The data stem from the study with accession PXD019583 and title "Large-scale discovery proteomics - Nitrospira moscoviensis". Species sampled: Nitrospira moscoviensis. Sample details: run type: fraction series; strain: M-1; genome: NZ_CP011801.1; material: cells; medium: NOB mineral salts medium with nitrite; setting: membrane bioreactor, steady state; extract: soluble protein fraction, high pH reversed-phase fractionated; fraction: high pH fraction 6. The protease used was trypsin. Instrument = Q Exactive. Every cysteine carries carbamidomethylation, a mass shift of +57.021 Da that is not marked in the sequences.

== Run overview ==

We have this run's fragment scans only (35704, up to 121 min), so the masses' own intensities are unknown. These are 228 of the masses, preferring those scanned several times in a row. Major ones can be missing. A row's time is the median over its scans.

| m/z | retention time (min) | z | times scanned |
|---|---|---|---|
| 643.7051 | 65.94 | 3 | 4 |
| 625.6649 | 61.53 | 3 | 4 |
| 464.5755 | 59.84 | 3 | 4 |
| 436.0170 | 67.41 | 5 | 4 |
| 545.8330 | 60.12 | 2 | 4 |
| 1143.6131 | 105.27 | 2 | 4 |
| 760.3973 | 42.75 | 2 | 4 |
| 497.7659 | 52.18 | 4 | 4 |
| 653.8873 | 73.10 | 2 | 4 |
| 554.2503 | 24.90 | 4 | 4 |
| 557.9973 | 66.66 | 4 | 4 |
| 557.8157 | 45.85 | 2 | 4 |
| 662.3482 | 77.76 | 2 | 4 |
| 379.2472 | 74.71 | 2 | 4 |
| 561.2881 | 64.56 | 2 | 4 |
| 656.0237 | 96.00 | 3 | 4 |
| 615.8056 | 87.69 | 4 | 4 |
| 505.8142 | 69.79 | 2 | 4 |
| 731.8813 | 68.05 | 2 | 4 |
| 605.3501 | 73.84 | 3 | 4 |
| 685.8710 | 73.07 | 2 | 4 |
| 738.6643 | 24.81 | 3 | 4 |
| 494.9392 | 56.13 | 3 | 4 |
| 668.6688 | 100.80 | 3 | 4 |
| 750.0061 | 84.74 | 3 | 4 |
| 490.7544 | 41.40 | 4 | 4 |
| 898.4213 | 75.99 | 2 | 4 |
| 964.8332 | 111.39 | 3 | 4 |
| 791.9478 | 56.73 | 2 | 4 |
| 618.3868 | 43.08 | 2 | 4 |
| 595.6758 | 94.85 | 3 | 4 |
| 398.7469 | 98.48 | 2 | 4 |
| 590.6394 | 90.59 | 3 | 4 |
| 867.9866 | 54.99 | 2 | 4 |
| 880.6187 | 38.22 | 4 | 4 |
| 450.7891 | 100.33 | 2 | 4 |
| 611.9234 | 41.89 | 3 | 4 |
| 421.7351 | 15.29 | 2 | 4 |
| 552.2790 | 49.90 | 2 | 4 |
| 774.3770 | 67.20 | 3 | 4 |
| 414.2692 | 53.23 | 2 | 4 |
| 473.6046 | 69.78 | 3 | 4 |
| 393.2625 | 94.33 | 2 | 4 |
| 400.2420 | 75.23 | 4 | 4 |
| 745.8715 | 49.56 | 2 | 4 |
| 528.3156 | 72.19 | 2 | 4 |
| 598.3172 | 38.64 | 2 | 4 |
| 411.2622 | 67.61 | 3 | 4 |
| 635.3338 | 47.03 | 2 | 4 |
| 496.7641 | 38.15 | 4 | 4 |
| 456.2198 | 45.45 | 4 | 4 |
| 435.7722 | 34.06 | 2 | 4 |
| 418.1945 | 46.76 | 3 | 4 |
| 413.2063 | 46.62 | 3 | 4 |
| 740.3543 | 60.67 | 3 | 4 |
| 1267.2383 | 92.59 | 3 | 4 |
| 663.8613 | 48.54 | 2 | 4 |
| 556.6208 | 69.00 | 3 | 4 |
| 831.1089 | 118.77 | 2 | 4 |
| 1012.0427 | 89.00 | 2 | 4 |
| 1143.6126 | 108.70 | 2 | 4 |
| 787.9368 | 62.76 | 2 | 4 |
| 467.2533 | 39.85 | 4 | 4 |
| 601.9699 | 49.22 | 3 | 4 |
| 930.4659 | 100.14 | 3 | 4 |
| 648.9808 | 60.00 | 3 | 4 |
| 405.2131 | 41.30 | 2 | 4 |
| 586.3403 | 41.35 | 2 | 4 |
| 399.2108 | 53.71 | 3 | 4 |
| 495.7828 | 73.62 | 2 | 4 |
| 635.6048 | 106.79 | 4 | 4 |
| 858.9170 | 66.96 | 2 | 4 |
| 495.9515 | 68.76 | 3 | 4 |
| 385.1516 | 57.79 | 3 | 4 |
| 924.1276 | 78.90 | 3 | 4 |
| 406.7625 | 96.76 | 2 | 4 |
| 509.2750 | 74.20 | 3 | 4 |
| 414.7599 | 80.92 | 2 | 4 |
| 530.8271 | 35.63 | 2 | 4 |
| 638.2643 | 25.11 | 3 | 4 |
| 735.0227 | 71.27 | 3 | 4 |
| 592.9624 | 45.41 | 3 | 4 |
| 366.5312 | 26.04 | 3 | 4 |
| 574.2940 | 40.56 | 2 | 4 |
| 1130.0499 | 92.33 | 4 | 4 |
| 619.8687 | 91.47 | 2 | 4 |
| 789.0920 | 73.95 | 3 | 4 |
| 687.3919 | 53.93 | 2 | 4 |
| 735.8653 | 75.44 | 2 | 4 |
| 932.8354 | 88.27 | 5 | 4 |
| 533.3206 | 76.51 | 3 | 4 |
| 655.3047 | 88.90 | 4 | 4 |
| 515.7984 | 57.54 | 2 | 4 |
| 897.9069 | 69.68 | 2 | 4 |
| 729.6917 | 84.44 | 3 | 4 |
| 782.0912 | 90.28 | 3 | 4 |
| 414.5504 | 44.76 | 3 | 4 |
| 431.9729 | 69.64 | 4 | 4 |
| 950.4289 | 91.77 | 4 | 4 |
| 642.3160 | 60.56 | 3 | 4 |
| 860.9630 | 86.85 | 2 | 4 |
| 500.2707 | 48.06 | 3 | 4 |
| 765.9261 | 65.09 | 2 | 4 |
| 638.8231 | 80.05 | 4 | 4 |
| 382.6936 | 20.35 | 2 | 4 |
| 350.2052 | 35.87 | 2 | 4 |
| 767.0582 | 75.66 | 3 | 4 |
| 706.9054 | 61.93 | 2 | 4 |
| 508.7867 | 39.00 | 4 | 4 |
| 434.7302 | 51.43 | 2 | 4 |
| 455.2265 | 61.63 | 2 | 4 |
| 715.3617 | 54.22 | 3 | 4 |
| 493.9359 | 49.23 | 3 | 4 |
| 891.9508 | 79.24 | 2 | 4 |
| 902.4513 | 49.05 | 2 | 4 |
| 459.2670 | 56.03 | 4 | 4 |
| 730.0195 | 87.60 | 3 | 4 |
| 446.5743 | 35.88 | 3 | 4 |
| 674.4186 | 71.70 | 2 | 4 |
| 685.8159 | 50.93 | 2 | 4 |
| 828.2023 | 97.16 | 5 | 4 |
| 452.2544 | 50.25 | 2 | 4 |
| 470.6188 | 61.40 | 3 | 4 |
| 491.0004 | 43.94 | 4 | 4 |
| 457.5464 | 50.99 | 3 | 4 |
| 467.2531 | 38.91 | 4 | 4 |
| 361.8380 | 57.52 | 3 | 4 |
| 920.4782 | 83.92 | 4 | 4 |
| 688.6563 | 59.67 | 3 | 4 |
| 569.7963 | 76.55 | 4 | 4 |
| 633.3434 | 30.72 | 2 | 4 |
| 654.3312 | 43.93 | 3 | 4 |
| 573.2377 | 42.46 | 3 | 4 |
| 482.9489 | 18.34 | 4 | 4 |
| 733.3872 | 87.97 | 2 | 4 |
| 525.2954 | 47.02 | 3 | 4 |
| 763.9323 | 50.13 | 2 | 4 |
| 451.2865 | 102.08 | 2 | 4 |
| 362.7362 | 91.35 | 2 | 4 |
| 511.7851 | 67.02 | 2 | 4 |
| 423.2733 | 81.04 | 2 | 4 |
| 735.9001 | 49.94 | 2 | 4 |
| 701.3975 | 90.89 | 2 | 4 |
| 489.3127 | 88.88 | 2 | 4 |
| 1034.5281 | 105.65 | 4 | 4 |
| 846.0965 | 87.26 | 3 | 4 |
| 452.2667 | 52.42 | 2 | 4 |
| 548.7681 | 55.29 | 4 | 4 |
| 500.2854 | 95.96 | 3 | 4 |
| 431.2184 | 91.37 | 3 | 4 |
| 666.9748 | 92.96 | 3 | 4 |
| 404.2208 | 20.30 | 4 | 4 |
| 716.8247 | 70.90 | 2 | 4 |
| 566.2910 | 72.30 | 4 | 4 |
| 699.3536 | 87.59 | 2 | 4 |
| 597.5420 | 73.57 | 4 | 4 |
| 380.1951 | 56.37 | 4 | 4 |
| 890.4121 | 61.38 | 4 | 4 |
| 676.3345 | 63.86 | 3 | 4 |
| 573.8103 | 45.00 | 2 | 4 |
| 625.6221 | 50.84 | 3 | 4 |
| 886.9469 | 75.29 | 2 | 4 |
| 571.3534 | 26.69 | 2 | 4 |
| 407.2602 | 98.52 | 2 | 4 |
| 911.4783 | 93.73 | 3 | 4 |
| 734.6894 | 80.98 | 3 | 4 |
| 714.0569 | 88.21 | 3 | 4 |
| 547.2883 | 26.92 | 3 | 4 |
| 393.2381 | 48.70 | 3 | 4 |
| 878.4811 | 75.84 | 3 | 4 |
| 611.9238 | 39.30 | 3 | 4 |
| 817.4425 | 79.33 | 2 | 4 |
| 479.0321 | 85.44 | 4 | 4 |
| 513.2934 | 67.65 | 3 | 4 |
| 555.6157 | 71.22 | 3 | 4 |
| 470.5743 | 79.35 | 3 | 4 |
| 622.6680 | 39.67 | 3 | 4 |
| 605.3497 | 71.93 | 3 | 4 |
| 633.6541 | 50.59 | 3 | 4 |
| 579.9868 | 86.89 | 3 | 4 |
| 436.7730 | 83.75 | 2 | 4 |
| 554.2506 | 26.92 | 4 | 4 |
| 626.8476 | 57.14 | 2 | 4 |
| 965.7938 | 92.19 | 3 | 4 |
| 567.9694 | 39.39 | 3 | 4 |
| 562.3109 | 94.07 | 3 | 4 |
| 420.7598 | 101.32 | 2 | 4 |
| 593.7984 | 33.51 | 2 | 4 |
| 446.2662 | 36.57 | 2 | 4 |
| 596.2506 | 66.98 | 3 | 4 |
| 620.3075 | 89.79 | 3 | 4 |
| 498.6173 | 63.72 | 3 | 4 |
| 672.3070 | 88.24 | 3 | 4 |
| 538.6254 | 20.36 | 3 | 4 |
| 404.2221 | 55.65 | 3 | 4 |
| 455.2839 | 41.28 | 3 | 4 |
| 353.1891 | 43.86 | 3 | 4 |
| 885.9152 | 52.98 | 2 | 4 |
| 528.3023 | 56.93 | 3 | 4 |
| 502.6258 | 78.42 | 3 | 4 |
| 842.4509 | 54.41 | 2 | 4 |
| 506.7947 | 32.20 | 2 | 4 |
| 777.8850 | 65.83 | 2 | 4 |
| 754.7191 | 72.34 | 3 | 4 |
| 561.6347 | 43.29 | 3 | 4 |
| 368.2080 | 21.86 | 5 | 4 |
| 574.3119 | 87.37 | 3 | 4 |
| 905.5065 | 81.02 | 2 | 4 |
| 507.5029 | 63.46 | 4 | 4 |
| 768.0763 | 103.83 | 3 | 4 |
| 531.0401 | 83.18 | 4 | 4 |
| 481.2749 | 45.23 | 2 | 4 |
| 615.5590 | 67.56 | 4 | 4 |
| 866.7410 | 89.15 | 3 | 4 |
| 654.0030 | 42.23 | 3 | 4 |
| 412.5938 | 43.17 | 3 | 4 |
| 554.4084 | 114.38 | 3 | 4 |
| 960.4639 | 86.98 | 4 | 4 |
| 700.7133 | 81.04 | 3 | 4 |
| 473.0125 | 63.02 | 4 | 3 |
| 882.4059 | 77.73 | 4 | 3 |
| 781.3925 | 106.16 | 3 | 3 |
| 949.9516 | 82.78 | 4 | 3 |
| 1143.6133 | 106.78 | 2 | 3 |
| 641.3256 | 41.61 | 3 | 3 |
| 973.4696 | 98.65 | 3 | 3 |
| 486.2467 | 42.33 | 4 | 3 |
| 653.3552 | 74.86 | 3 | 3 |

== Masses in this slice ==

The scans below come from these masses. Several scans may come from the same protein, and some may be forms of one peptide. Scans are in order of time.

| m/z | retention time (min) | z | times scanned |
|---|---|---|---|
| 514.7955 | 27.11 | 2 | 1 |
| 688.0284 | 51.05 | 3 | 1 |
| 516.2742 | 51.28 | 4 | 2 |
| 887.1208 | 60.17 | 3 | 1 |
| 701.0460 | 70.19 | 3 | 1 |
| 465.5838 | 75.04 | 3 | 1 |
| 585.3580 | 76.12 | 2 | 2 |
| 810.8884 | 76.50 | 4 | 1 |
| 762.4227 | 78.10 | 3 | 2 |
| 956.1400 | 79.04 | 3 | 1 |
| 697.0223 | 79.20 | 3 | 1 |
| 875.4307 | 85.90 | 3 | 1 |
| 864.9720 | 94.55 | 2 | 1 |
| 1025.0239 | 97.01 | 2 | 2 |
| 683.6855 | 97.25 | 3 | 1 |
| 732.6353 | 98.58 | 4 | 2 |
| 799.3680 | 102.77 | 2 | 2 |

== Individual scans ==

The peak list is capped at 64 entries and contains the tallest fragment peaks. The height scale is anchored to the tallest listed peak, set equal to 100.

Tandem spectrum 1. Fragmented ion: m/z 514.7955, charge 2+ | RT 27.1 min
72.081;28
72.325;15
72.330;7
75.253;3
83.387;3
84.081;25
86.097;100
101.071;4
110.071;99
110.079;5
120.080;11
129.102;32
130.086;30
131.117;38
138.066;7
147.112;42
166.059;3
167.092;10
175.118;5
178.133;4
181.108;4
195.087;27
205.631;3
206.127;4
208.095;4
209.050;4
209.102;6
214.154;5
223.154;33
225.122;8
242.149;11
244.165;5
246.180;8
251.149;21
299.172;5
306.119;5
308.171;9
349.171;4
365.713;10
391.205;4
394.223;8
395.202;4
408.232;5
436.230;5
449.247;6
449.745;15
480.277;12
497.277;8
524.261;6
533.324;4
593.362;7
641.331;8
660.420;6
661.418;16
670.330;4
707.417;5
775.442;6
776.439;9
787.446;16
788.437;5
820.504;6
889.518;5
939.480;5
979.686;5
Possible sequences:
1. LQGHISFVK, probability 99%
From: Orotidine 5'-phosphate decarboxylase (pyrF, A0A0K2GJ42)
Assigned peaks:
72.081;28 = immonium V
72.325;15 = n/a
72.330;7 = n/a
75.253;3 = n/a
83.387;3 = n/a
84.081;25 = immonium K-NH3
86.097;100 = immonium L/I
101.071;4 = immonium Q
110.071;99 = immonium H
110.079;5 = n/a
120.080;11 = immonium F
129.102;32 = y1-H2O
130.086;30 = y1-NH3
131.117;38 = n/a
138.066;7 = n/a
147.112;42 = y1
166.059;3 = n/a
167.092;10 = int. GH-CO
175.118;5 = n/a
178.133;4 = n/a
181.108;4 = n/a
195.087;27 = int. GH
205.631;3 = n/a
206.127;4 = n/a
208.095;4 = n/a
209.050;4 = n/a
209.102;6 = n/a
214.154;5 = a2
223.154;33 = int. HI-CO
225.122;8 = b2-NH3
242.149;11 = b2
244.165;5 = n/a
246.180;8 = y2
251.149;21 = int. HI
299.172;5 = b3
306.119;5 = n/a
308.171;9 = int. GHI
349.171;4 = n/a
365.713;10 = y6^2+
391.205;4 = n/a
394.223;8 = y7^2+
395.202;4 = int. GHIS
408.232;5 = a4
436.230;5 = b4
449.247;6 = y8-H2O^2+
449.745;15 = y8-NH3^2+
480.277;12 = y4
497.277;8 = n/a
524.261;6 = n/a
533.324;4 = n/a
593.362;7 = y5
641.331;8 = n/a
660.420;6 = n/a
661.418;16 = n/a
670.330;4 = n/a
707.417;5 = n/a
775.442;6 = n/a
776.439;9 = n/a
787.446;16 = y7
788.437;5 = n/a
820.504;6 = n/a
889.518;5 = n/a
939.480;5 = n/a
979.686;5 = n/a

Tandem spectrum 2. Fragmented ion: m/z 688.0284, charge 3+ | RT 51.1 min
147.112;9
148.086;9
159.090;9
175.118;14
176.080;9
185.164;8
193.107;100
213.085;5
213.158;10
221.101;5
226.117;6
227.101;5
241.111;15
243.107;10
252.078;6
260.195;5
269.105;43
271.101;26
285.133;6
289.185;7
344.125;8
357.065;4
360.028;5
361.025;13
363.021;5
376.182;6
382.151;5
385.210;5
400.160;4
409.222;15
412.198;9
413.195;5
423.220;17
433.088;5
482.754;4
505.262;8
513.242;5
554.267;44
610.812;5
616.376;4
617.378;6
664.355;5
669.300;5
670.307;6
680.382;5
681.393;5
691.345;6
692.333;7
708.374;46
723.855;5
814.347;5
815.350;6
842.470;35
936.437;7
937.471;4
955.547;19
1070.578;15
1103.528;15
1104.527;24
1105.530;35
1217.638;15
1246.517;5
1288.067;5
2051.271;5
Possible sequences:
1. RLAETHHFDLPETLVQR, probability 90%
From: Trigger factor (tig, A0A0K2G6S9)
Assigned peaks:
147.112;9 = n/a
148.086;9 = n/a
159.090;9 = n/a
175.118;14 = y1
176.080;9 = n/a
185.164;8 = n/a
193.107;100 = n/a
213.085;5 = n/a
213.158;10 = n/a
221.101;5 = n/a
226.117;6 = n/a
227.101;5 = n/a
241.111;15 = n/a
243.107;10 = n/a
252.078;6 = n/a
260.195;5 = n/a
269.105;43 = n/a
271.101;26 = n/a
285.133;6 = n/a
289.185;7 = n/a
344.125;8 = n/a
357.065;4 = n/a
360.028;5 = n/a
361.025;13 = n/a
363.021;5 = n/a
376.182;6 = int. FDL
382.151;5 = n/a
385.210;5 = n/a
400.160;4 = int. HFD
409.222;15 = n/a
412.198;9 = n/a
413.195;5 = n/a
423.220;17 = b7^2+
433.088;5 = n/a
482.754;4 = n/a
505.262;8 = n/a
513.242;5 = int. HFDL
554.267;44 = b9^2+
610.812;5 = b10^2+
616.376;4 = y5
617.378;6 = n/a
664.355;5 = n/a
669.300;5 = n/a
670.307;6 = n/a
680.382;5 = a6
681.393;5 = n/a
691.345;6 = b6-NH3
692.333;7 = n/a
708.374;46 = b6
723.855;5 = b12^2+
814.347;5 = n/a
815.350;6 = n/a
842.470;35 = y7
936.437;7 = n/a
937.471;4 = n/a
955.547;19 = y8
1070.578;15 = y9
1103.528;15 = n/a
1104.527;24 = n/a
1105.530;35 = n/a
1217.638;15 = y10
1246.517;5 = n/a
1288.067;5 = n/a
2051.271;5 = n/a

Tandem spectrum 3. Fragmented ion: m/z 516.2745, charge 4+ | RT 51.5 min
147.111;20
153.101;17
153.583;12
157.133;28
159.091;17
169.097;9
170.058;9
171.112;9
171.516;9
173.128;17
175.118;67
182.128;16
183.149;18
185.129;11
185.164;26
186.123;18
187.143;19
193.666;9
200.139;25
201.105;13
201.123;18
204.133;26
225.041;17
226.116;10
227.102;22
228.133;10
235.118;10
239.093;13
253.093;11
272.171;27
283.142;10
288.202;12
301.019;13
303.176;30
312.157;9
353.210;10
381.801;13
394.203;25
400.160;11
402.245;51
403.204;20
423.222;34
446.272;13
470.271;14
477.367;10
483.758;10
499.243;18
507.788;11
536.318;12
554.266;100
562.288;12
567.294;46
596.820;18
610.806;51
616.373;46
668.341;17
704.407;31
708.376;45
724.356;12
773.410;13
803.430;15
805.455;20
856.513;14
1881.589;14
Same neutral mass as scan 2, at another charge and at about the same time. Recurring here: scan 2's b6, b7^2+, b9^2+, b10^2+, y1 and y5.
Possible sequences:
1. RLAETHHFDLPETLVQR, probability 99%
From: Trigger factor (tig, A0A0K2G6S9)
Assigned peaks:
147.111;20 = n/a
153.101;17 = n/a
153.583;12 = n/a
157.133;28 = n/a
159.091;17 = n/a
169.097;9 = n/a
170.058;9 = n/a
171.112;9 = n/a
171.516;9 = n/a
173.128;17 = n/a
175.118;67 = y1
182.128;16 = n/a
183.149;18 = n/a
185.129;11 = n/a
185.164;26 = n/a
186.123;18 = n/a
187.143;19 = n/a
193.666;9 = n/a
200.139;25 = n/a
201.105;13 = n/a
201.123;18 = n/a
204.133;26 = n/a
225.041;17 = n/a
226.116;10 = n/a
227.102;22 = n/a
228.133;10 = n/a
235.118;10 = n/a
239.093;13 = n/a
253.093;11 = n/a
272.171;27 = n/a
283.142;10 = n/a
288.202;12 = n/a
301.019;13 = n/a
303.176;30 = y2
312.157;9 = n/a
353.210;10 = n/a
381.801;13 = n/a
394.203;25 = n/a
400.160;11 = int. HFD
402.245;51 = y3
403.204;20 = n/a
423.222;34 = b7^2+
446.272;13 = n/a
470.271;14 = b4
477.367;10 = n/a
483.758;10 = n/a
499.243;18 = n/a
507.788;11 = n/a
536.318;12 = n/a
554.266;100 = b9^2+
562.288;12 = n/a
567.294;46 = n/a
596.820;18 = n/a
610.806;51 = b10^2+
616.373;46 = y5
668.341;17 = n/a
704.407;31 = n/a
708.376;45 = b6
724.356;12 = n/a
773.410;13 = n/a
803.430;15 = n/a
805.455;20 = n/a
856.513;14 = n/a
1881.589;14 = n/a

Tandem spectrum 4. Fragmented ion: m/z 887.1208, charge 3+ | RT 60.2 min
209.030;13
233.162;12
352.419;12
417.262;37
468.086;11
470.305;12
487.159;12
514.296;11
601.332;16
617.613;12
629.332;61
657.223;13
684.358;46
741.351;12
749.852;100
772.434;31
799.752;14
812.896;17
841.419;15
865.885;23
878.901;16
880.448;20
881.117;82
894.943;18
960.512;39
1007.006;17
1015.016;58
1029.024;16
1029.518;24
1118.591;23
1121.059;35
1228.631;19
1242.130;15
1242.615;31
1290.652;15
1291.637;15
Possible sequences:
1. LFRPDQIYAGEHNRPYVPLSER via the M+2 peak, probability 90%
From: Citrate synthase (gltA, A0A0K2GD35)
Assigned peaks:
209.030;13 = n/a
233.162;12 = n/a
352.419;12 = n/a
417.262;37 = b3
468.086;11 = n/a
470.305;12 = n/a
487.159;12 = n/a
514.296;11 = n/a
601.332;16 = y5
617.613;12 = n/a
629.332;61 = n/a
657.223;13 = n/a
684.358;46 = y11^2+
741.351;12 = n/a
749.852;100 = n/a
772.434;31 = n/a
799.752;14 = n/a
812.896;17 = n/a
841.419;15 = n/a
865.885;23 = n/a
878.901;16 = n/a
880.448;20 = n/a
881.117;82 = n/a
894.943;18 = n/a
960.512;39 = y8
1007.006;17 = n/a
1015.016;58 = y17^2+
1029.024;16 = b17^2+
1029.518;24 = b17^2+ iso1
1118.591;23 = n/a
1121.059;35 = y19^2+
1228.631;19 = n/a
1242.130;15 = b21^2+
1242.615;31 = n/a
1290.652;15 = b11
1291.637;15 = n/a

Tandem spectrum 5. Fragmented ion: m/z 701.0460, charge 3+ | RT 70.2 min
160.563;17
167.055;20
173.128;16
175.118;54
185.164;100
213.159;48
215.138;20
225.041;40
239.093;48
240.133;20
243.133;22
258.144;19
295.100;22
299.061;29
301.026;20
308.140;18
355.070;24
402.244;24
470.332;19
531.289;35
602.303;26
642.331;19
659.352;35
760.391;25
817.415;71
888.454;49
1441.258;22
Possible sequences:
1. LVLEKPFGTDLASAQELNR, probability 90%
From: Glucose-6-phosphate 1-dehydrogenase (zwf4, A0A0K2GH66)
Assigned peaks:
160.563;17 = n/a
167.055;20 = n/a
173.128;16 = n/a
175.118;54 = y1
185.164;100 = a2
213.159;48 = b2
215.138;20 = int. LE-CO
225.041;40 = n/a
239.093;48 = n/a
240.133;20 = int. EK-H2O
243.133;22 = int. LE
258.144;19 = int. EK
295.100;22 = n/a
299.061;29 = n/a
301.026;20 = n/a
308.140;18 = n/a
355.070;24 = n/a
402.244;24 = y3
470.332;19 = n/a
531.289;35 = y4
602.303;26 = n/a
642.331;19 = y5-NH3
659.352;35 = y5
760.391;25 = n/a
817.415;71 = y7
888.454;49 = y8
1441.258;22 = n/a

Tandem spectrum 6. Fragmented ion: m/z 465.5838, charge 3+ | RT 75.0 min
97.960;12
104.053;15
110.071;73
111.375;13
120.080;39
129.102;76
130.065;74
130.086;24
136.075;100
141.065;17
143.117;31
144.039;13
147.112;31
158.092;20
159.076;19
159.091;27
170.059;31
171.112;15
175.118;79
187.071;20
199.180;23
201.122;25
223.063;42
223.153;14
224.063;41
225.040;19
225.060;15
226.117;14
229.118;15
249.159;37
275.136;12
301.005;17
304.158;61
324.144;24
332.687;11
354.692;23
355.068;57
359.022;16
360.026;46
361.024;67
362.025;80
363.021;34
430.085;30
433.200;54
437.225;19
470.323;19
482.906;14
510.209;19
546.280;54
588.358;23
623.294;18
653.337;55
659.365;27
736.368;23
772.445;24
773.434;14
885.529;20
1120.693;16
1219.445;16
Possible sequences:
1. ADWHLILLEER, probability 99%
From: PAS domain S-box protein (NITMOv2_1448, A0A0K2GAA4)
Assigned peaks:
97.960;12 = n/a
104.053;15 = n/a
110.071;73 = immonium H
111.375;13 = n/a
120.080;39 = n/a
129.102;76 = n/a
130.065;74 = n/a
130.086;24 = n/a
136.075;100 = n/a
141.065;17 = n/a
143.117;31 = n/a
144.039;13 = n/a
147.112;31 = n/a
158.092;20 = y1-NH3
159.076;19 = a2
159.091;27 = immonium W
170.059;31 = n/a
171.112;15 = n/a
175.118;79 = y1
187.071;20 = b2
199.180;23 = n/a
201.122;25 = n/a
223.063;42 = n/a
223.153;14 = n/a
224.063;41 = n/a
225.040;19 = n/a
225.060;15 = n/a
226.117;14 = n/a
229.118;15 = n/a
249.159;37 = n/a
275.136;12 = n/a
301.005;17 = n/a
304.158;61 = y2
324.144;24 = n/a
332.687;11 = n/a
354.692;23 = n/a
355.068;57 = n/a
359.022;16 = n/a
360.026;46 = n/a
361.024;67 = n/a
362.025;80 = n/a
363.021;34 = n/a
430.085;30 = n/a
433.200;54 = y3
437.225;19 = int. WHL
470.323;19 = n/a
482.906;14 = n/a
510.209;19 = b4
546.280;54 = y4
588.358;23 = n/a
623.294;18 = b5
653.337;55 = y10-H2O^2+
659.365;27 = y5
736.368;23 = b6
772.445;24 = y6
773.434;14 = n/a
885.529;20 = y7
1120.693;16 = n/a
1219.445;16 = n/a

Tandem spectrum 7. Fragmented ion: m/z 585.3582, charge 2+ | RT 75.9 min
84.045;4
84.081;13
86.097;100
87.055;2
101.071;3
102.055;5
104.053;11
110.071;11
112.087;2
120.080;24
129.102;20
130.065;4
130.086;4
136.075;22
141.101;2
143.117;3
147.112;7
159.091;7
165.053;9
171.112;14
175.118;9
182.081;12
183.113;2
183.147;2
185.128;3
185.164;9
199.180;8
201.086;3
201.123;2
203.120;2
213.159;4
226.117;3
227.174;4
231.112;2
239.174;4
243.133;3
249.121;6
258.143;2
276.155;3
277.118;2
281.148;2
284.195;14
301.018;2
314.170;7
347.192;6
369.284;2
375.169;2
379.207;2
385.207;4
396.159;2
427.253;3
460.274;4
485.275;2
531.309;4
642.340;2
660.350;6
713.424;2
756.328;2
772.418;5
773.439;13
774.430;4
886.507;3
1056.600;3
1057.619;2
Possible sequences:
1. IGLILEAIAEK, probability 99%
From: Trigger factor (tig, A0A0K2G6S9)
Assigned peaks:
84.045;4 = immonium E-H2O
84.081;13 = immonium K-NH3
86.097;100 = immonium L/I
87.055;2 = n/a
101.071;3 = n/a
102.055;5 = immonium E
104.053;11 = n/a
110.071;11 = n/a
112.087;2 = n/a
120.080;24 = n/a
129.102;20 = y1-H2O
130.065;4 = n/a
130.086;4 = y1-NH3
136.075;22 = n/a
141.101;2 = n/a
143.117;3 = a2
147.112;7 = y1
159.091;7 = n/a
165.053;9 = n/a
171.112;14 = b2
175.118;9 = n/a
182.081;12 = n/a
183.113;2 = n/a
183.147;2 = n/a
185.128;3 = int. AI
185.164;9 = n/a
199.180;8 = int. LI-CO
201.086;3 = int. EA
201.123;2 = n/a
203.120;2 = n/a
213.159;4 = n/a
226.117;3 = n/a
227.174;4 = int. LI
231.112;2 = n/a
239.174;4 = n/a
243.133;3 = int. LE
249.121;6 = n/a
258.143;2 = y2-H2O
276.155;3 = y2
277.118;2 = n/a
281.148;2 = n/a
284.195;14 = b3
301.018;2 = n/a
314.170;7 = int. LEA
347.192;6 = y3
369.284;2 = n/a
375.169;2 = n/a
379.207;2 = n/a
385.207;4 = int. EAIA
396.159;2 = n/a
427.253;3 = int. ILEA
460.274;4 = y4
485.275;2 = n/a
531.309;4 = y5
642.340;2 = y6-H2O
660.350;6 = y6
713.424;2 = n/a
756.328;2 = n/a
772.418;5 = n/a
773.439;13 = y7
774.430;4 = n/a
886.507;3 = y8
1056.600;3 = n/a
1057.619;2 = n/a

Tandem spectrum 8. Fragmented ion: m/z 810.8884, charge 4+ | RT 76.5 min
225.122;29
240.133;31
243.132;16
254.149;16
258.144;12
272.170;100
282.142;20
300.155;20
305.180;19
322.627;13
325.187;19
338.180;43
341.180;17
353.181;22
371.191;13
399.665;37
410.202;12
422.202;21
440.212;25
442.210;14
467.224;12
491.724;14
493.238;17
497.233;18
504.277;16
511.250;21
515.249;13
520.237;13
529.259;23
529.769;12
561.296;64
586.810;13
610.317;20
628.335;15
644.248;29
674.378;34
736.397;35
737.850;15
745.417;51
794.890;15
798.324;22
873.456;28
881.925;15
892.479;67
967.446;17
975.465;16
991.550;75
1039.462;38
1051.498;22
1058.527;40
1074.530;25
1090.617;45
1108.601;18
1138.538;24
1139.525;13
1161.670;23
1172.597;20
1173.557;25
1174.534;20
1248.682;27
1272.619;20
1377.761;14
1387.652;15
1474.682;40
Possible sequences:
1. PHDFM[Oxidation]PGLAGVPAATSSISDVDGQHGVLEYR via the M+1 peak, probability 90%
From: Citrate synthase (gltA, A0A0K2GD35)
Assigned peaks:
225.122;29 = n/a
240.133;31 = int. PAA
243.132;16 = n/a
254.149;16 = int. GVP
258.144;12 = n/a
272.170;100 = n/a
282.142;20 = y4-NH3^2+
300.155;20 = n/a
305.180;19 = n/a
322.627;13 = b5^2+
325.187;19 = int. AGVP
338.180;43 = y2
341.180;17 = int. PAAT
353.181;22 = n/a
371.191;13 = n/a
399.665;37 = b7^2+
410.202;12 = n/a
422.202;21 = n/a
440.212;25 = n/a
442.210;14 = n/a
467.224;12 = y3
491.724;14 = b9^2+
493.238;17 = n/a
497.233;18 = n/a
504.277;16 = n/a
511.250;21 = n/a
515.249;13 = n/a
520.237;13 = b10^2+
529.259;23 = n/a
529.769;12 = y9^2+
561.296;64 = n/a
586.810;13 = n/a
610.317;20 = n/a
628.335;15 = n/a
644.248;29 = b5
674.378;34 = n/a
736.397;35 = y6
737.850;15 = y13^2+
745.417;51 = n/a
794.890;15 = n/a
798.324;22 = b7
873.456;28 = y7
881.925;15 = n/a
892.479;67 = n/a
967.446;17 = n/a
975.465;16 = b20-H2O^2+
991.550;75 = n/a
1039.462;38 = b10
1051.498;22 = y20^2+
1058.527;40 = y9
1074.530;25 = b11-CH4SO
1090.617;45 = n/a
1108.601;18 = n/a
1138.538;24 = b11
1139.525;13 = n/a
1161.670;23 = n/a
1172.597;20 = n/a
1173.557;25 = y10
1174.534;20 = n/a
1248.682;27 = n/a
1272.619;20 = y11
1377.761;14 = n/a
1387.652;15 = y12
1474.682;40 = y13

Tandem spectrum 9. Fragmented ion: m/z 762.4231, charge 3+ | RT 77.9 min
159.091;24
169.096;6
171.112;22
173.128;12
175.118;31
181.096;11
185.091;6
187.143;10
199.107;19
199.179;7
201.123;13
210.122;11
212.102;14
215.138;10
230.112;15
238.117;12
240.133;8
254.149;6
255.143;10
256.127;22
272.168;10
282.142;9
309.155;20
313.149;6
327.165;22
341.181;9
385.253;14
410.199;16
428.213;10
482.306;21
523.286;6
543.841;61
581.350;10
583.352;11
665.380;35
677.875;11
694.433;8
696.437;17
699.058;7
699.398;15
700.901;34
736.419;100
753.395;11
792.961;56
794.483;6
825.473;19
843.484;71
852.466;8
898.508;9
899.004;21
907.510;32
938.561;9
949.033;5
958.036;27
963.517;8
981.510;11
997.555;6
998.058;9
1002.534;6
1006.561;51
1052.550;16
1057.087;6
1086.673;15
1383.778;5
Possible sequences:
1. ATTPTQTIAAGADYLVIGRPIR, probability 99%
From: Orotidine 5'-phosphate decarboxylase (pyrF, A0A0K2GJ42)
Assigned peaks:
159.091;24 = n/a
169.096;6 = n/a
171.112;22 = int. IG
173.128;12 = n/a
175.118;31 = y1
181.096;11 = int. TP-H2O
185.091;6 = n/a
187.143;10 = int. TI-CO
199.107;19 = int. TP
199.179;7 = n/a
201.123;13 = n/a
210.122;11 = n/a
212.102;14 = int. TQ-H2O
215.138;10 = int. TI
230.112;15 = int. TQ
238.117;12 = n/a
240.133;8 = n/a
254.149;6 = n/a
255.143;10 = n/a
256.127;22 = b3-H2O
272.168;10 = n/a
282.142;9 = n/a
309.155;20 = int. PTQ-H2O
313.149;6 = n/a
327.165;22 = int. PTQ
341.181;9 = n/a
385.253;14 = y3
410.199;16 = n/a
428.213;10 = int. TPTQ
482.306;21 = n/a
523.286;6 = n/a
543.841;61 = y9^2+
581.350;10 = y5-NH3
583.352;11 = n/a
665.380;35 = y12^2+
677.875;11 = n/a
694.433;8 = y6-NH3
696.437;17 = n/a
699.058;7 = n/a
699.398;15 = n/a
700.901;34 = y13^2+
736.419;100 = y14^2+
753.395;11 = n/a
792.961;56 = y15^2+
794.483;6 = n/a
825.473;19 = n/a
843.484;71 = y16^2+
852.466;8 = n/a
898.508;9 = y17-H2O^2+
899.004;21 = y17-NH3^2+
907.510;32 = y17^2+
938.561;9 = n/a
949.033;5 = y18-H2O^2+
958.036;27 = y18^2+
963.517;8 = n/a
981.510;11 = n/a
997.555;6 = y19-H2O^2+
998.058;9 = y19-NH3^2+
1002.534;6 = n/a
1006.561;51 = y19^2+
1052.550;16 = n/a
1057.087;6 = y20^2+
1086.673;15 = y9
1383.778;5 = y13-NH3

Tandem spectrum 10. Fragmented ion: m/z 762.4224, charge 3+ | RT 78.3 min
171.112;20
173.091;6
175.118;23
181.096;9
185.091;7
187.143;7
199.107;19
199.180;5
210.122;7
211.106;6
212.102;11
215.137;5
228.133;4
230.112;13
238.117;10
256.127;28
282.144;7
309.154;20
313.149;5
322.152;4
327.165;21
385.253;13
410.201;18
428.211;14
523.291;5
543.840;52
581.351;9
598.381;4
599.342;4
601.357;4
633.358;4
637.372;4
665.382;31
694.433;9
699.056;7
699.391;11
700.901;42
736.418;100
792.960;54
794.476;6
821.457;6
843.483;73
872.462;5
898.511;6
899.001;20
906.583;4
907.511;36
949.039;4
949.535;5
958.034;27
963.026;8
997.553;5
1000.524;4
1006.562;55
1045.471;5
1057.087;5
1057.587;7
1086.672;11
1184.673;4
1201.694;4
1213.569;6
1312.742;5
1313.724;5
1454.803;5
Same precursor as scan 9 and at about the same time. Recurring here: that scan's y13^2+, y14^2+, y15^2+, y16^2+, y17^2+, y18^2+, y19^2+ and y20^2+.
Possible sequences:
1. ATTPTQTIAAGADYLVIGRPIR, probability 99%
From: Orotidine 5'-phosphate decarboxylase (pyrF, A0A0K2GJ42)
Assigned peaks:
171.112;20 = int. IG
173.091;6 = b2
175.118;23 = y1
181.096;9 = int. TP-H2O
185.091;7 = n/a
187.143;7 = int. TI-CO
199.107;19 = int. TP
199.180;5 = n/a
210.122;7 = n/a
211.106;6 = n/a
212.102;11 = int. TQ-H2O
215.137;5 = int. TI
228.133;4 = n/a
230.112;13 = int. TQ
238.117;10 = n/a
256.127;28 = b3-H2O
282.144;7 = n/a
309.154;20 = int. PTQ-H2O
313.149;5 = n/a
322.152;4 = n/a
327.165;21 = int. PTQ
385.253;13 = y3
410.201;18 = n/a
428.211;14 = int. TPTQ
523.291;5 = n/a
543.840;52 = y9^2+
581.351;9 = y5-NH3
598.381;4 = y5
599.342;4 = n/a
601.357;4 = y10^2+
633.358;4 = n/a
637.372;4 = n/a
665.382;31 = y12^2+
694.433;9 = y6-NH3
699.056;7 = n/a
699.391;11 = n/a
700.901;42 = y13^2+
736.418;100 = y14^2+
792.960;54 = y15^2+
794.476;6 = n/a
821.457;6 = n/a
843.483;73 = y16^2+
872.462;5 = n/a
898.511;6 = y17-H2O^2+
899.001;20 = y17-NH3^2+
906.583;4 = y8-NH3
907.511;36 = y17^2+
949.039;4 = y18-H2O^2+
949.535;5 = y18-H2O^2+ iso1
958.034;27 = y18^2+
963.026;8 = n/a
997.553;5 = y19-H2O^2+
1000.524;4 = n/a
1006.562;55 = y19^2+
1045.471;5 = n/a
1057.087;5 = y20^2+
1057.587;7 = y20^2+ iso1
1086.672;11 = y9
1184.673;4 = y10-NH3
1201.694;4 = y10
1213.569;6 = n/a
1312.742;5 = y12-NH3
1313.724;5 = n/a
1454.803;5 = y14-NH3

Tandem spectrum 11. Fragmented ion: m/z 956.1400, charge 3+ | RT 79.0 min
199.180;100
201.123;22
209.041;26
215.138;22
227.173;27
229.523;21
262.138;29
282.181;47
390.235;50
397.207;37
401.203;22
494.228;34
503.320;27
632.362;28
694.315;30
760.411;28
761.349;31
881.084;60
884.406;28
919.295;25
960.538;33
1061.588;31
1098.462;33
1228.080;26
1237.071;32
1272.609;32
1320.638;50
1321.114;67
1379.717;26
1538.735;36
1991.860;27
Possible sequences:
1. ILPALDDEFAKDCGPYTSLQEIKDK, probability 90%
From: Trigger factor (tig, A0A0K2G6S9)
Assigned peaks:
199.180;100 = a2
201.123;22 = int. SL
209.041;26 = n/a
215.138;22 = n/a
227.173;27 = b2
229.523;21 = n/a
262.138;29 = y2
282.181;47 = int. LPA
390.235;50 = y3
397.207;37 = int. PALD
401.203;22 = n/a
494.228;34 = n/a
503.320;27 = y4
632.362;28 = y5
694.315;30 = n/a
760.411;28 = y6
761.349;31 = n/a
881.084;60 = n/a
884.406;28 = n/a
919.295;25 = n/a
960.538;33 = y8
1061.588;31 = y9
1098.462;33 = n/a
1228.080;26 = y21-NH3^2+
1237.071;32 = n/a
1272.609;32 = n/a
1320.638;50 = y23^2+
1321.114;67 = n/a
1379.717;26 = n/a
1538.735;36 = y13
1991.860;27 = n/a

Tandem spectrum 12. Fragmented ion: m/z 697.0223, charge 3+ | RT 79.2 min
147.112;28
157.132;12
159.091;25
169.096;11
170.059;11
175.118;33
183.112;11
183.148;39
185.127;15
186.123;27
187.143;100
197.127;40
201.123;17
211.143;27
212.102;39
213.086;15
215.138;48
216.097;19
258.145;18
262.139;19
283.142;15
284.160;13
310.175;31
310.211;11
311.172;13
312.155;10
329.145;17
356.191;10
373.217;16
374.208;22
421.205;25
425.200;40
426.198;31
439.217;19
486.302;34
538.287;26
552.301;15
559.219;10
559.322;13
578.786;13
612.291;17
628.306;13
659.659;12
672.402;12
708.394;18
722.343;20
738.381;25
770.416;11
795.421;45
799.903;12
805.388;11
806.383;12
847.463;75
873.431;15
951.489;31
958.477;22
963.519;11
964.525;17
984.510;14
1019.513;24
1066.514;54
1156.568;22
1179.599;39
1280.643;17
Possible sequences:
1. GKPIYPNVDFYSGIIYDK, probability 99%
From: Citrate synthase (gltA, A0A0K2GD35)
Assigned peaks:
147.112;28 = y1
157.132;12 = n/a
159.091;25 = n/a
169.096;11 = b2-NH3
170.059;11 = n/a
175.118;33 = n/a
183.112;11 = n/a
183.148;39 = n/a
185.127;15 = n/a
186.123;27 = b2
187.143;100 = n/a
197.127;40 = n/a
201.123;17 = n/a
211.143;27 = n/a
212.102;39 = n/a
213.086;15 = n/a
215.138;48 = n/a
216.097;19 = n/a
258.145;18 = n/a
262.139;19 = y2
283.142;15 = n/a
284.160;13 = n/a
310.175;31 = n/a
310.211;11 = n/a
311.172;13 = n/a
312.155;10 = n/a
329.145;17 = n/a
356.191;10 = n/a
373.217;16 = n/a
374.208;22 = n/a
421.205;25 = n/a
425.200;40 = y3
426.198;31 = n/a
439.217;19 = n/a
486.302;34 = n/a
538.287;26 = y4
552.301;15 = n/a
559.219;10 = n/a
559.322;13 = b5
578.786;13 = n/a
612.291;17 = n/a
628.306;13 = n/a
659.659;12 = n/a
672.402;12 = n/a
708.394;18 = y6
722.343;20 = n/a
738.381;25 = n/a
770.416;11 = b7
795.421;45 = y7
799.903;12 = n/a
805.388;11 = n/a
806.383;12 = n/a
847.463;75 = n/a
873.431;15 = n/a
951.489;31 = n/a
958.477;22 = y8
963.519;11 = n/a
964.525;17 = n/a
984.510;14 = b9
1019.513;24 = n/a
1066.514;54 = n/a
1156.568;22 = n/a
1179.599;39 = n/a
1280.643;17 = n/a

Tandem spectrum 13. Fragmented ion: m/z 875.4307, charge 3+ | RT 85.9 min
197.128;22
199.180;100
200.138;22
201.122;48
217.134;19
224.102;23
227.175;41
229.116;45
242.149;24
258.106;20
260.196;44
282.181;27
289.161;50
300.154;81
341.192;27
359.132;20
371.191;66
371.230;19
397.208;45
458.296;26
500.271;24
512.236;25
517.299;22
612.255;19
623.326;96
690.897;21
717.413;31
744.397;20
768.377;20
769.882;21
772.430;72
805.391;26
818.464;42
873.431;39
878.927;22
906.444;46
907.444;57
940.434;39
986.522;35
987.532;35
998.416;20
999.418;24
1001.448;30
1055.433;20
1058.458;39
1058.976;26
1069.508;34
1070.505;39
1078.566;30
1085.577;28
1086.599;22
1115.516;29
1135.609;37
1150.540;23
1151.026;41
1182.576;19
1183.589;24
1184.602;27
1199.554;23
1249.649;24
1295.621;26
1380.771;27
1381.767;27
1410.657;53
Possible sequences:
1. ILPALDDEFAKDCGPYTSLQEIK via the M+1 peak, probability 99%
From: Trigger factor (tig, A0A0K2G6S9)
Assigned peaks:
197.128;22 = n/a
199.180;100 = a2
200.138;22 = n/a
201.122;48 = n/a
217.134;19 = n/a
224.102;23 = n/a
227.175;41 = b2
229.116;45 = n/a
242.149;24 = n/a
258.106;20 = n/a
260.196;44 = y2
282.181;27 = int. LPA
289.161;50 = n/a
300.154;81 = int. ALD
341.192;27 = n/a
359.132;20 = n/a
371.191;66 = int. LQE
371.230;19 = y3-H2O
397.208;45 = int. PALD
458.296;26 = n/a
500.271;24 = y4-NH3
512.236;25 = int. PALDD
517.299;22 = y4
612.255;19 = n/a
623.326;96 = n/a
690.897;21 = n/a
717.413;31 = y6
744.397;20 = n/a
768.377;20 = n/a
769.882;21 = y13^2+
772.430;72 = n/a
805.391;26 = y14^2+
818.464;42 = y7
873.431;39 = n/a
878.927;22 = y15^2+
906.444;46 = n/a
907.444;57 = n/a
940.434;39 = n/a
986.522;35 = n/a
987.532;35 = n/a
998.416;20 = n/a
999.418;24 = n/a
1001.448;30 = n/a
1055.433;20 = n/a
1058.458;39 = n/a
1058.976;26 = n/a
1069.508;34 = n/a
1070.505;39 = n/a
1078.566;30 = y9
1085.577;28 = n/a
1086.599;22 = n/a
1115.516;29 = n/a
1135.609;37 = y10
1150.540;23 = y20^2+
1151.026;41 = n/a
1182.576;19 = b21^2+
1183.589;24 = n/a
1184.602;27 = n/a
1199.554;23 = n/a
1249.649;24 = n/a
1295.621;26 = y11
1380.771;27 = n/a
1381.767;27 = n/a
1410.657;53 = y12

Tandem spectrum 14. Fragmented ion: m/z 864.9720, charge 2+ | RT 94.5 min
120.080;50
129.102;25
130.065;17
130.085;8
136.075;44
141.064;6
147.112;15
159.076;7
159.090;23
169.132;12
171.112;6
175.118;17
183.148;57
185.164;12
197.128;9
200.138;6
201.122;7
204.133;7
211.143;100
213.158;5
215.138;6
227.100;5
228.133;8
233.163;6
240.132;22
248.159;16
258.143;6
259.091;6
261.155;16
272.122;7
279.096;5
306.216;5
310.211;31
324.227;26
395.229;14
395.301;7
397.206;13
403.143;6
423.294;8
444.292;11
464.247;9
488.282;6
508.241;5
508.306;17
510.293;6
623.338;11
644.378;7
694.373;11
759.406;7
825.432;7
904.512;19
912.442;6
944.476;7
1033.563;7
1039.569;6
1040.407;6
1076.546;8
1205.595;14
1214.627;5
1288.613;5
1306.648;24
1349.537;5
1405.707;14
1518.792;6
Possible sequences:
1. IPLVTGDEPIADIFTK, probability 99%
From: Cytochrome c domain-containing protein (NITMOv2_3783, A0A0K2GH44)
Assigned peaks:
120.080;50 = immonium F
129.102;25 = y1-H2O
130.065;17 = n/a
130.085;8 = y1-NH3
136.075;44 = n/a
141.064;6 = int. TG-H2O
147.112;15 = y1
159.076;7 = int. TG
159.090;23 = n/a
169.132;12 = n/a
171.112;6 = n/a
175.118;17 = n/a
183.148;57 = a2
185.164;12 = int. LV-CO
197.128;9 = n/a
200.138;6 = n/a
201.122;7 = int. VT
204.133;7 = n/a
211.143;100 = b2
213.158;5 = int. LV
215.138;6 = n/a
227.100;5 = int. EP
228.133;8 = n/a
233.163;6 = n/a
240.132;22 = int. VTG-H2O
248.159;16 = y2
258.143;6 = int. VTG
259.091;6 = n/a
261.155;16 = n/a
272.122;7 = n/a
279.096;5 = n/a
306.216;5 = b3-H2O
310.211;31 = int. PLV
324.227;26 = b3
395.229;14 = y3
395.301;7 = a4
397.206;13 = int. PIAD
403.143;6 = int. TGDE
423.294;8 = b4
444.292;11 = n/a
464.247;9 = n/a
488.282;6 = n/a
508.241;5 = n/a
508.306;17 = y4
510.293;6 = int. PIADI
623.338;11 = y5
644.378;7 = n/a
694.373;11 = y6
759.406;7 = n/a
825.432;7 = b8
904.512;19 = y8
912.442;6 = n/a
944.476;7 = n/a
1033.563;7 = y9
1039.569;6 = n/a
1040.407;6 = n/a
1076.546;8 = n/a
1205.595;14 = y11
1214.627;5 = n/a
1288.613;5 = n/a
1306.648;24 = y12
1349.537;5 = n/a
1405.707;14 = y13
1518.792;6 = y14
Likely also present: YDQTSHSGYYFIDSEEGVWNMGQDGVNLGGK (4+), giving 204.133 = y2, 261.155 = y3, 279.096 = b2, 488.282 = y5, 944.476 = y10, 1349.537 = b11

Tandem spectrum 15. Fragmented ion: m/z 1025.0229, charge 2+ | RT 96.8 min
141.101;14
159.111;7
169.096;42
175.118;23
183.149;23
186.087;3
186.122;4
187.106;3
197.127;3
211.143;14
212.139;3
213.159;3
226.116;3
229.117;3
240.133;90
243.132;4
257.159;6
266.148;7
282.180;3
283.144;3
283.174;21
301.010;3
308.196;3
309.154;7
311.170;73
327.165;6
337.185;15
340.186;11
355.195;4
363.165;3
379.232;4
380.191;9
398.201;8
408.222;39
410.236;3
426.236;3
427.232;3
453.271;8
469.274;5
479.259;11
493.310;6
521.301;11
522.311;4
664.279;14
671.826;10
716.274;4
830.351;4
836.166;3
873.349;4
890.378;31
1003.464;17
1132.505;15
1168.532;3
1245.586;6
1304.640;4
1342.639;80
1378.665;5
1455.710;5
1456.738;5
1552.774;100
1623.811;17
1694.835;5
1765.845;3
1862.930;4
Possible sequences:
1. SVPAAAPIPIELPEGMWDR, probability 99%
From: DUF2934 domain-containing protein (NITMOv2_3827, A0A0K2GGZ9)
Assigned peaks:
141.101;14 = n/a
159.111;7 = a2
169.096;42 = b2-H2O
175.118;23 = y1
183.149;23 = int. PI-CO
186.087;3 = n/a
186.122;4 = n/a
187.106;3 = b2
197.127;3 = int. VP
211.143;14 = int. PI
212.139;3 = n/a
213.159;3 = n/a
226.116;3 = n/a
229.117;3 = n/a
240.133;90 = int. PAA
243.132;4 = int. IE
257.159;6 = n/a
266.148;7 = b3-H2O
282.180;3 = int. API
283.144;3 = n/a
283.174;21 = n/a
301.010;3 = n/a
308.196;3 = int. PIP
309.154;7 = n/a
311.170;73 = int. PAAA
327.165;6 = n/a
337.185;15 = b4-H2O
340.186;11 = int. PIE
355.195;4 = b4
363.165;3 = n/a
379.232;4 = int. APIP
380.191;9 = n/a
398.201;8 = n/a
408.222;39 = b5-H2O
410.236;3 = n/a
426.236;3 = b5
427.232;3 = n/a
453.271;8 = int. IPIE
469.274;5 = n/a
479.259;11 = b6-H2O
493.310;6 = n/a
521.301;11 = n/a
522.311;4 = n/a
664.279;14 = y5
671.826;10 = y11^2+
716.274;4 = n/a
830.351;4 = n/a
836.166;3 = n/a
873.349;4 = y7-NH3
890.378;31 = y7
1003.464;17 = y8
1132.505;15 = y9
1168.532;3 = n/a
1245.586;6 = y10
1304.640;4 = n/a
1342.639;80 = y11
1378.665;5 = n/a
1455.710;5 = y12
1456.738;5 = n/a
1552.774;100 = y13
1623.811;17 = y14
1694.835;5 = y15
1765.845;3 = n/a
1862.930;4 = y17

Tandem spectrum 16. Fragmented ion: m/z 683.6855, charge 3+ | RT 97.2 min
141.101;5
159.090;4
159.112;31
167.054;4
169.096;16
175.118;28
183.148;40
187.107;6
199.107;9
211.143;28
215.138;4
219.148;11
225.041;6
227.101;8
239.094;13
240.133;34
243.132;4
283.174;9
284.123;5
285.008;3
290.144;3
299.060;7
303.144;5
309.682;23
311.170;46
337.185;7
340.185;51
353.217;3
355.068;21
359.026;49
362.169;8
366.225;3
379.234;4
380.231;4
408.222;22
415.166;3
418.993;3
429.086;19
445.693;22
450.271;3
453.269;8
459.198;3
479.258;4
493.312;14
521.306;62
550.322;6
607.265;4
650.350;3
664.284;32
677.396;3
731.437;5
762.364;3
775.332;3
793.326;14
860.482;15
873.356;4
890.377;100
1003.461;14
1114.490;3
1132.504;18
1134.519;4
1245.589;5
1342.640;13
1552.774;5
Same neutral mass as scan 15, in a different charge state and at about the same time. Recurring here: scan 15's y1, y5, y7, y8, y9, y10, y11 and y13.
Possible sequences:
1. SVPAAAPIPIELPEGMWDR, probability 99%
From: DUF2934 domain-containing protein (NITMOv2_3827, A0A0K2GGZ9)
Assigned peaks:
141.101;5 = n/a
159.090;4 = immonium W
159.112;31 = a2
167.054;4 = n/a
169.096;16 = b2-H2O
175.118;28 = y1
183.148;40 = n/a
187.107;6 = b2
199.107;9 = n/a
211.143;28 = n/a
215.138;4 = n/a
219.148;11 = n/a
225.041;6 = n/a
227.101;8 = n/a
239.094;13 = n/a
240.133;34 = int. PAA
243.132;4 = n/a
283.174;9 = n/a
284.123;5 = int. PEG
285.008;3 = n/a
290.144;3 = y2
299.060;7 = n/a
303.144;5 = n/a
309.682;23 = n/a
311.170;46 = int. PAAA
337.185;7 = b4-H2O
340.185;51 = int. PIE
353.217;3 = int. AAPI
355.068;21 = n/a
359.026;49 = n/a
362.169;8 = n/a
366.225;3 = n/a
379.234;4 = int. APIP
380.231;4 = n/a
408.222;22 = b5-H2O
415.166;3 = int. PEGM
418.993;3 = n/a
429.086;19 = n/a
445.693;22 = y7^2+
450.271;3 = n/a
453.269;8 = int. IPIE
459.198;3 = y3-NH3
479.258;4 = b6-H2O
493.312;14 = n/a
521.306;62 = int. PAAAPI
550.322;6 = int. PIPIE
607.265;4 = y4
650.350;3 = n/a
664.284;32 = y5
677.396;3 = n/a
731.437;5 = n/a
762.364;3 = n/a
775.332;3 = n/a
793.326;14 = y6
860.482;15 = n/a
873.356;4 = y7-NH3
890.377;100 = y7
1003.461;14 = y8
1114.490;3 = y9-H2O
1132.504;18 = y9
1134.519;4 = n/a
1245.589;5 = y10
1342.640;13 = y11
1552.774;5 = y13

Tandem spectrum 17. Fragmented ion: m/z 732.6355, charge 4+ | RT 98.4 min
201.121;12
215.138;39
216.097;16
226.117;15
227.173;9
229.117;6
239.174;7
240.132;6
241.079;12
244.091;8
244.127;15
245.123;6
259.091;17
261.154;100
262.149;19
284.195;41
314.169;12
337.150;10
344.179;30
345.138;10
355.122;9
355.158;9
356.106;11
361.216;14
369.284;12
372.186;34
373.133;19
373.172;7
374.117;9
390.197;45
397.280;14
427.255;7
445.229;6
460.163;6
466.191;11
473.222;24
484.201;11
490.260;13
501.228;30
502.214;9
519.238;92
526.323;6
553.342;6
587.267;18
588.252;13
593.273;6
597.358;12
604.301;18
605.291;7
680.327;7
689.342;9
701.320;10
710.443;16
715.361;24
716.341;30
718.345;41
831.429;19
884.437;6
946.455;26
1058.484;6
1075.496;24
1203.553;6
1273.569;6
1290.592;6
Possible sequences:
1. IGLILEAIAEKEGLSVSQEDLNNEVSR via the M+1 peak, probability 99%
From: Trigger factor (tig, A0A0K2G6S9)
Assigned peaks:
201.121;12 = n/a
215.138;39 = n/a
216.097;16 = n/a
226.117;15 = n/a
227.173;9 = n/a
229.117;6 = n/a
239.174;7 = n/a
240.132;6 = n/a
241.079;12 = n/a
244.091;8 = n/a
244.127;15 = n/a
245.123;6 = y2-NH3
259.091;17 = n/a
261.154;100 = n/a
262.149;19 = y2
284.195;41 = b3
314.169;12 = int. LEA
337.150;10 = n/a
344.179;30 = n/a
345.138;10 = int. SQE
355.122;9 = int. QED-H2O
355.158;9 = n/a
356.106;11 = n/a
361.216;14 = y3
369.284;12 = a4
372.186;34 = n/a
373.133;19 = int. QED
373.172;7 = n/a
374.117;9 = n/a
390.197;45 = n/a
397.280;14 = b4
427.255;7 = int. ILEA
445.229;6 = n/a
460.163;6 = int. SQED
466.191;11 = n/a
473.222;24 = n/a
484.201;11 = n/a
490.260;13 = y4
501.228;30 = n/a
502.214;9 = n/a
519.238;92 = n/a
526.323;6 = n/a
553.342;6 = n/a
587.267;18 = n/a
588.252;13 = n/a
593.273;6 = y10-H2O^2+
597.358;12 = n/a
604.301;18 = y5
605.291;7 = n/a
680.327;7 = n/a
689.342;9 = n/a
701.320;10 = y6-NH3
710.443;16 = b7
715.361;24 = n/a
716.341;30 = n/a
718.345;41 = y6
831.429;19 = y7
884.437;6 = n/a
946.455;26 = y8
1058.484;6 = n/a
1075.496;24 = y9
1203.553;6 = y10
1273.569;6 = y11-NH3
1290.592;6 = y11

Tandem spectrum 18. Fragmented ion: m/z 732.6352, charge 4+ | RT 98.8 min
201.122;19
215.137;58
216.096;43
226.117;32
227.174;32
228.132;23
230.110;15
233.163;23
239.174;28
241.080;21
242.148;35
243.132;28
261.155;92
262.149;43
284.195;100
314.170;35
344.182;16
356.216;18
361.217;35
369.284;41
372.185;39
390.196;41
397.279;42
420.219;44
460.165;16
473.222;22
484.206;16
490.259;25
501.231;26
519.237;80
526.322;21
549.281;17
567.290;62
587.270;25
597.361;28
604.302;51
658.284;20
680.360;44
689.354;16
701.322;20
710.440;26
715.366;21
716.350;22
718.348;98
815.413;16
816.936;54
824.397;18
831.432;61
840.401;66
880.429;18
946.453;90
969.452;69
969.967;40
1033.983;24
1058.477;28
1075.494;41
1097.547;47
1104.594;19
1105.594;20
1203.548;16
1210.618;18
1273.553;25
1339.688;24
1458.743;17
Possible sequences:
1. IGLILEAIAEKEGLSVSQEDLNNEVSR via the M+1 peak, probability 90%
From: Trigger factor (tig, A0A0K2G6S9)
Assigned peaks:
201.122;19 = n/a
215.137;58 = n/a
216.096;43 = n/a
226.117;32 = n/a
227.174;32 = n/a
228.132;23 = n/a
230.110;15 = n/a
233.163;23 = n/a
239.174;28 = n/a
241.080;21 = n/a
242.148;35 = n/a
243.132;28 = n/a
261.155;92 = n/a
262.149;43 = y2
284.195;100 = b3
314.170;35 = int. LEA
344.182;16 = n/a
356.216;18 = int. ILE
361.217;35 = y3
369.284;41 = a4
372.185;39 = n/a
390.196;41 = n/a
397.279;42 = b4
420.219;44 = n/a
460.165;16 = int. SQED
473.222;22 = n/a
484.206;16 = n/a
490.259;25 = y4
501.231;26 = n/a
519.237;80 = n/a
526.322;21 = n/a
549.281;17 = n/a
567.290;62 = n/a
587.270;25 = y5-NH3
597.361;28 = n/a
604.302;51 = y5
658.284;20 = n/a
680.360;44 = n/a
689.354;16 = n/a
701.322;20 = y6-NH3
710.440;26 = b7
715.366;21 = n/a
716.350;22 = n/a
718.348;98 = y6
815.413;16 = n/a
816.936;54 = n/a
824.397;18 = n/a
831.432;61 = y7
840.401;66 = n/a
880.429;18 = n/a
946.453;90 = y8
969.452;69 = n/a
969.967;40 = n/a
1033.983;24 = n/a
1058.477;28 = y9-NH3
1075.494;41 = y9
1097.547;47 = n/a
1104.594;19 = n/a
1105.594;20 = n/a
1203.548;16 = y10
1210.618;18 = b23-NH3^2+
1273.553;25 = y11-NH3
1339.688;24 = n/a
1458.743;17 = n/a

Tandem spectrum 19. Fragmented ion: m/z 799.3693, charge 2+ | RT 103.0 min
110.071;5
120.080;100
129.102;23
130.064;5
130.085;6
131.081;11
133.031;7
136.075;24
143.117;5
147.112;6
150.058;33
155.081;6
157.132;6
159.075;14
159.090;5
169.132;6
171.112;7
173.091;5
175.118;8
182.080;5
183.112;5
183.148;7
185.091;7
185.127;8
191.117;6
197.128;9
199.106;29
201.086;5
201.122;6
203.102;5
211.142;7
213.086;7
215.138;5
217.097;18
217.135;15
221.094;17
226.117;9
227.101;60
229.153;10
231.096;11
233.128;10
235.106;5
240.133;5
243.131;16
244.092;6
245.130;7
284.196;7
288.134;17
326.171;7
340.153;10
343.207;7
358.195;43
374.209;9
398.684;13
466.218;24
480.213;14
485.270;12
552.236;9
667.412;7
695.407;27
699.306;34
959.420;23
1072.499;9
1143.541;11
Possible sequences: no reliable match

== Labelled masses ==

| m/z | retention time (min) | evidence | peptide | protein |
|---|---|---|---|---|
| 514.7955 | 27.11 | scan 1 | LQGHISFVK | pyrF |
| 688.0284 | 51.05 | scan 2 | RLAETHHFDLPETLVQR | tig |
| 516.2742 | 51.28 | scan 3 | RLAETHHFDLPETLVQR | tig |
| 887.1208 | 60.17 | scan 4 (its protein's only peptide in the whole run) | LFRPDQIYAGEHNRPYVPLSER via the M+2 peak | gltA (rests on one peptide) |
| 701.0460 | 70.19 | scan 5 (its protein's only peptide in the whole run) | LVLEKPFGTDLASAQELNR | zwf4 (rests on one peptide) |
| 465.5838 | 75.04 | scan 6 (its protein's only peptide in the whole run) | ADWHLILLEER | PAS domain S-box protein (A0A0K2GAA4) (rests on one peptide) |
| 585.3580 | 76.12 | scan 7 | IGLILEAIAEK | tig |
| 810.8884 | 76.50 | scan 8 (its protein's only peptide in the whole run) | PHDFM[Oxidation]PGLAGVPAATSSISDVDGQHGVLEYR via the M+1 peak | gltA (rests on one peptide) |
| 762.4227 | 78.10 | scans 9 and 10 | ATTPTQTIAAGADYLVIGRPIR | pyrF |
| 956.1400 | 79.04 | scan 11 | ILPALDDEFAKDCGPYTSLQEIKDK | tig |
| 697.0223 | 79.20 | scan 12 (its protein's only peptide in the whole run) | GKPIYPNVDFYSGIIYDK | gltA (rests on one peptide) |
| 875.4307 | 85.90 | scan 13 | ILPALDDEFAKDCGPYTSLQEIK via the M+1 peak | tig |
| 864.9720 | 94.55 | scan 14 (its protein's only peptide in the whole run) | IPLVTGDEPIADIFTK | Cytochrome c domain-containing protein (A0A0K2GH44) (rests on one peptide) |
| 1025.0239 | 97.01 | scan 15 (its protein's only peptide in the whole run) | SVPAAAPIPIELPEGMWDR | DUF2934 domain-containing protein (A0A0K2GGZ9) (rests on one peptide) |
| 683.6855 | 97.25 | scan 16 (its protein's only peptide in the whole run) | SVPAAAPIPIELPEGMWDR | DUF2934 domain-containing protein (A0A0K2GGZ9) (rests on one peptide) |
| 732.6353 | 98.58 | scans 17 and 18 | IGLILEAIAEKEGLSVSQEDLNNEVSR via the M+1 peak | tig |
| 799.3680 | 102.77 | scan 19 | no label | - |

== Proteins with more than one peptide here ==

- Scans 1, 9 and 10: 2 peptides of Orotidine 5'-phosphate decarboxylase (pyrF, A0A0K2GJ42). These scans cover residues 29-37 and 192-213 of its 238 residues.
- Scans 2, 3, 7, 11, 13, 17 and 18: 5 peptides of Trigger factor (tig, A0A0K2G6S9). These scans cover residues 255-279, 303-319 and 366-392 of its 440 residues.
- Scans 4, 8 and 12: 3 peptides of Citrate synthase (gltA, A0A0K2GD35). These scans cover residues 2-32, 306-323 and 356-377 of its 377 residues.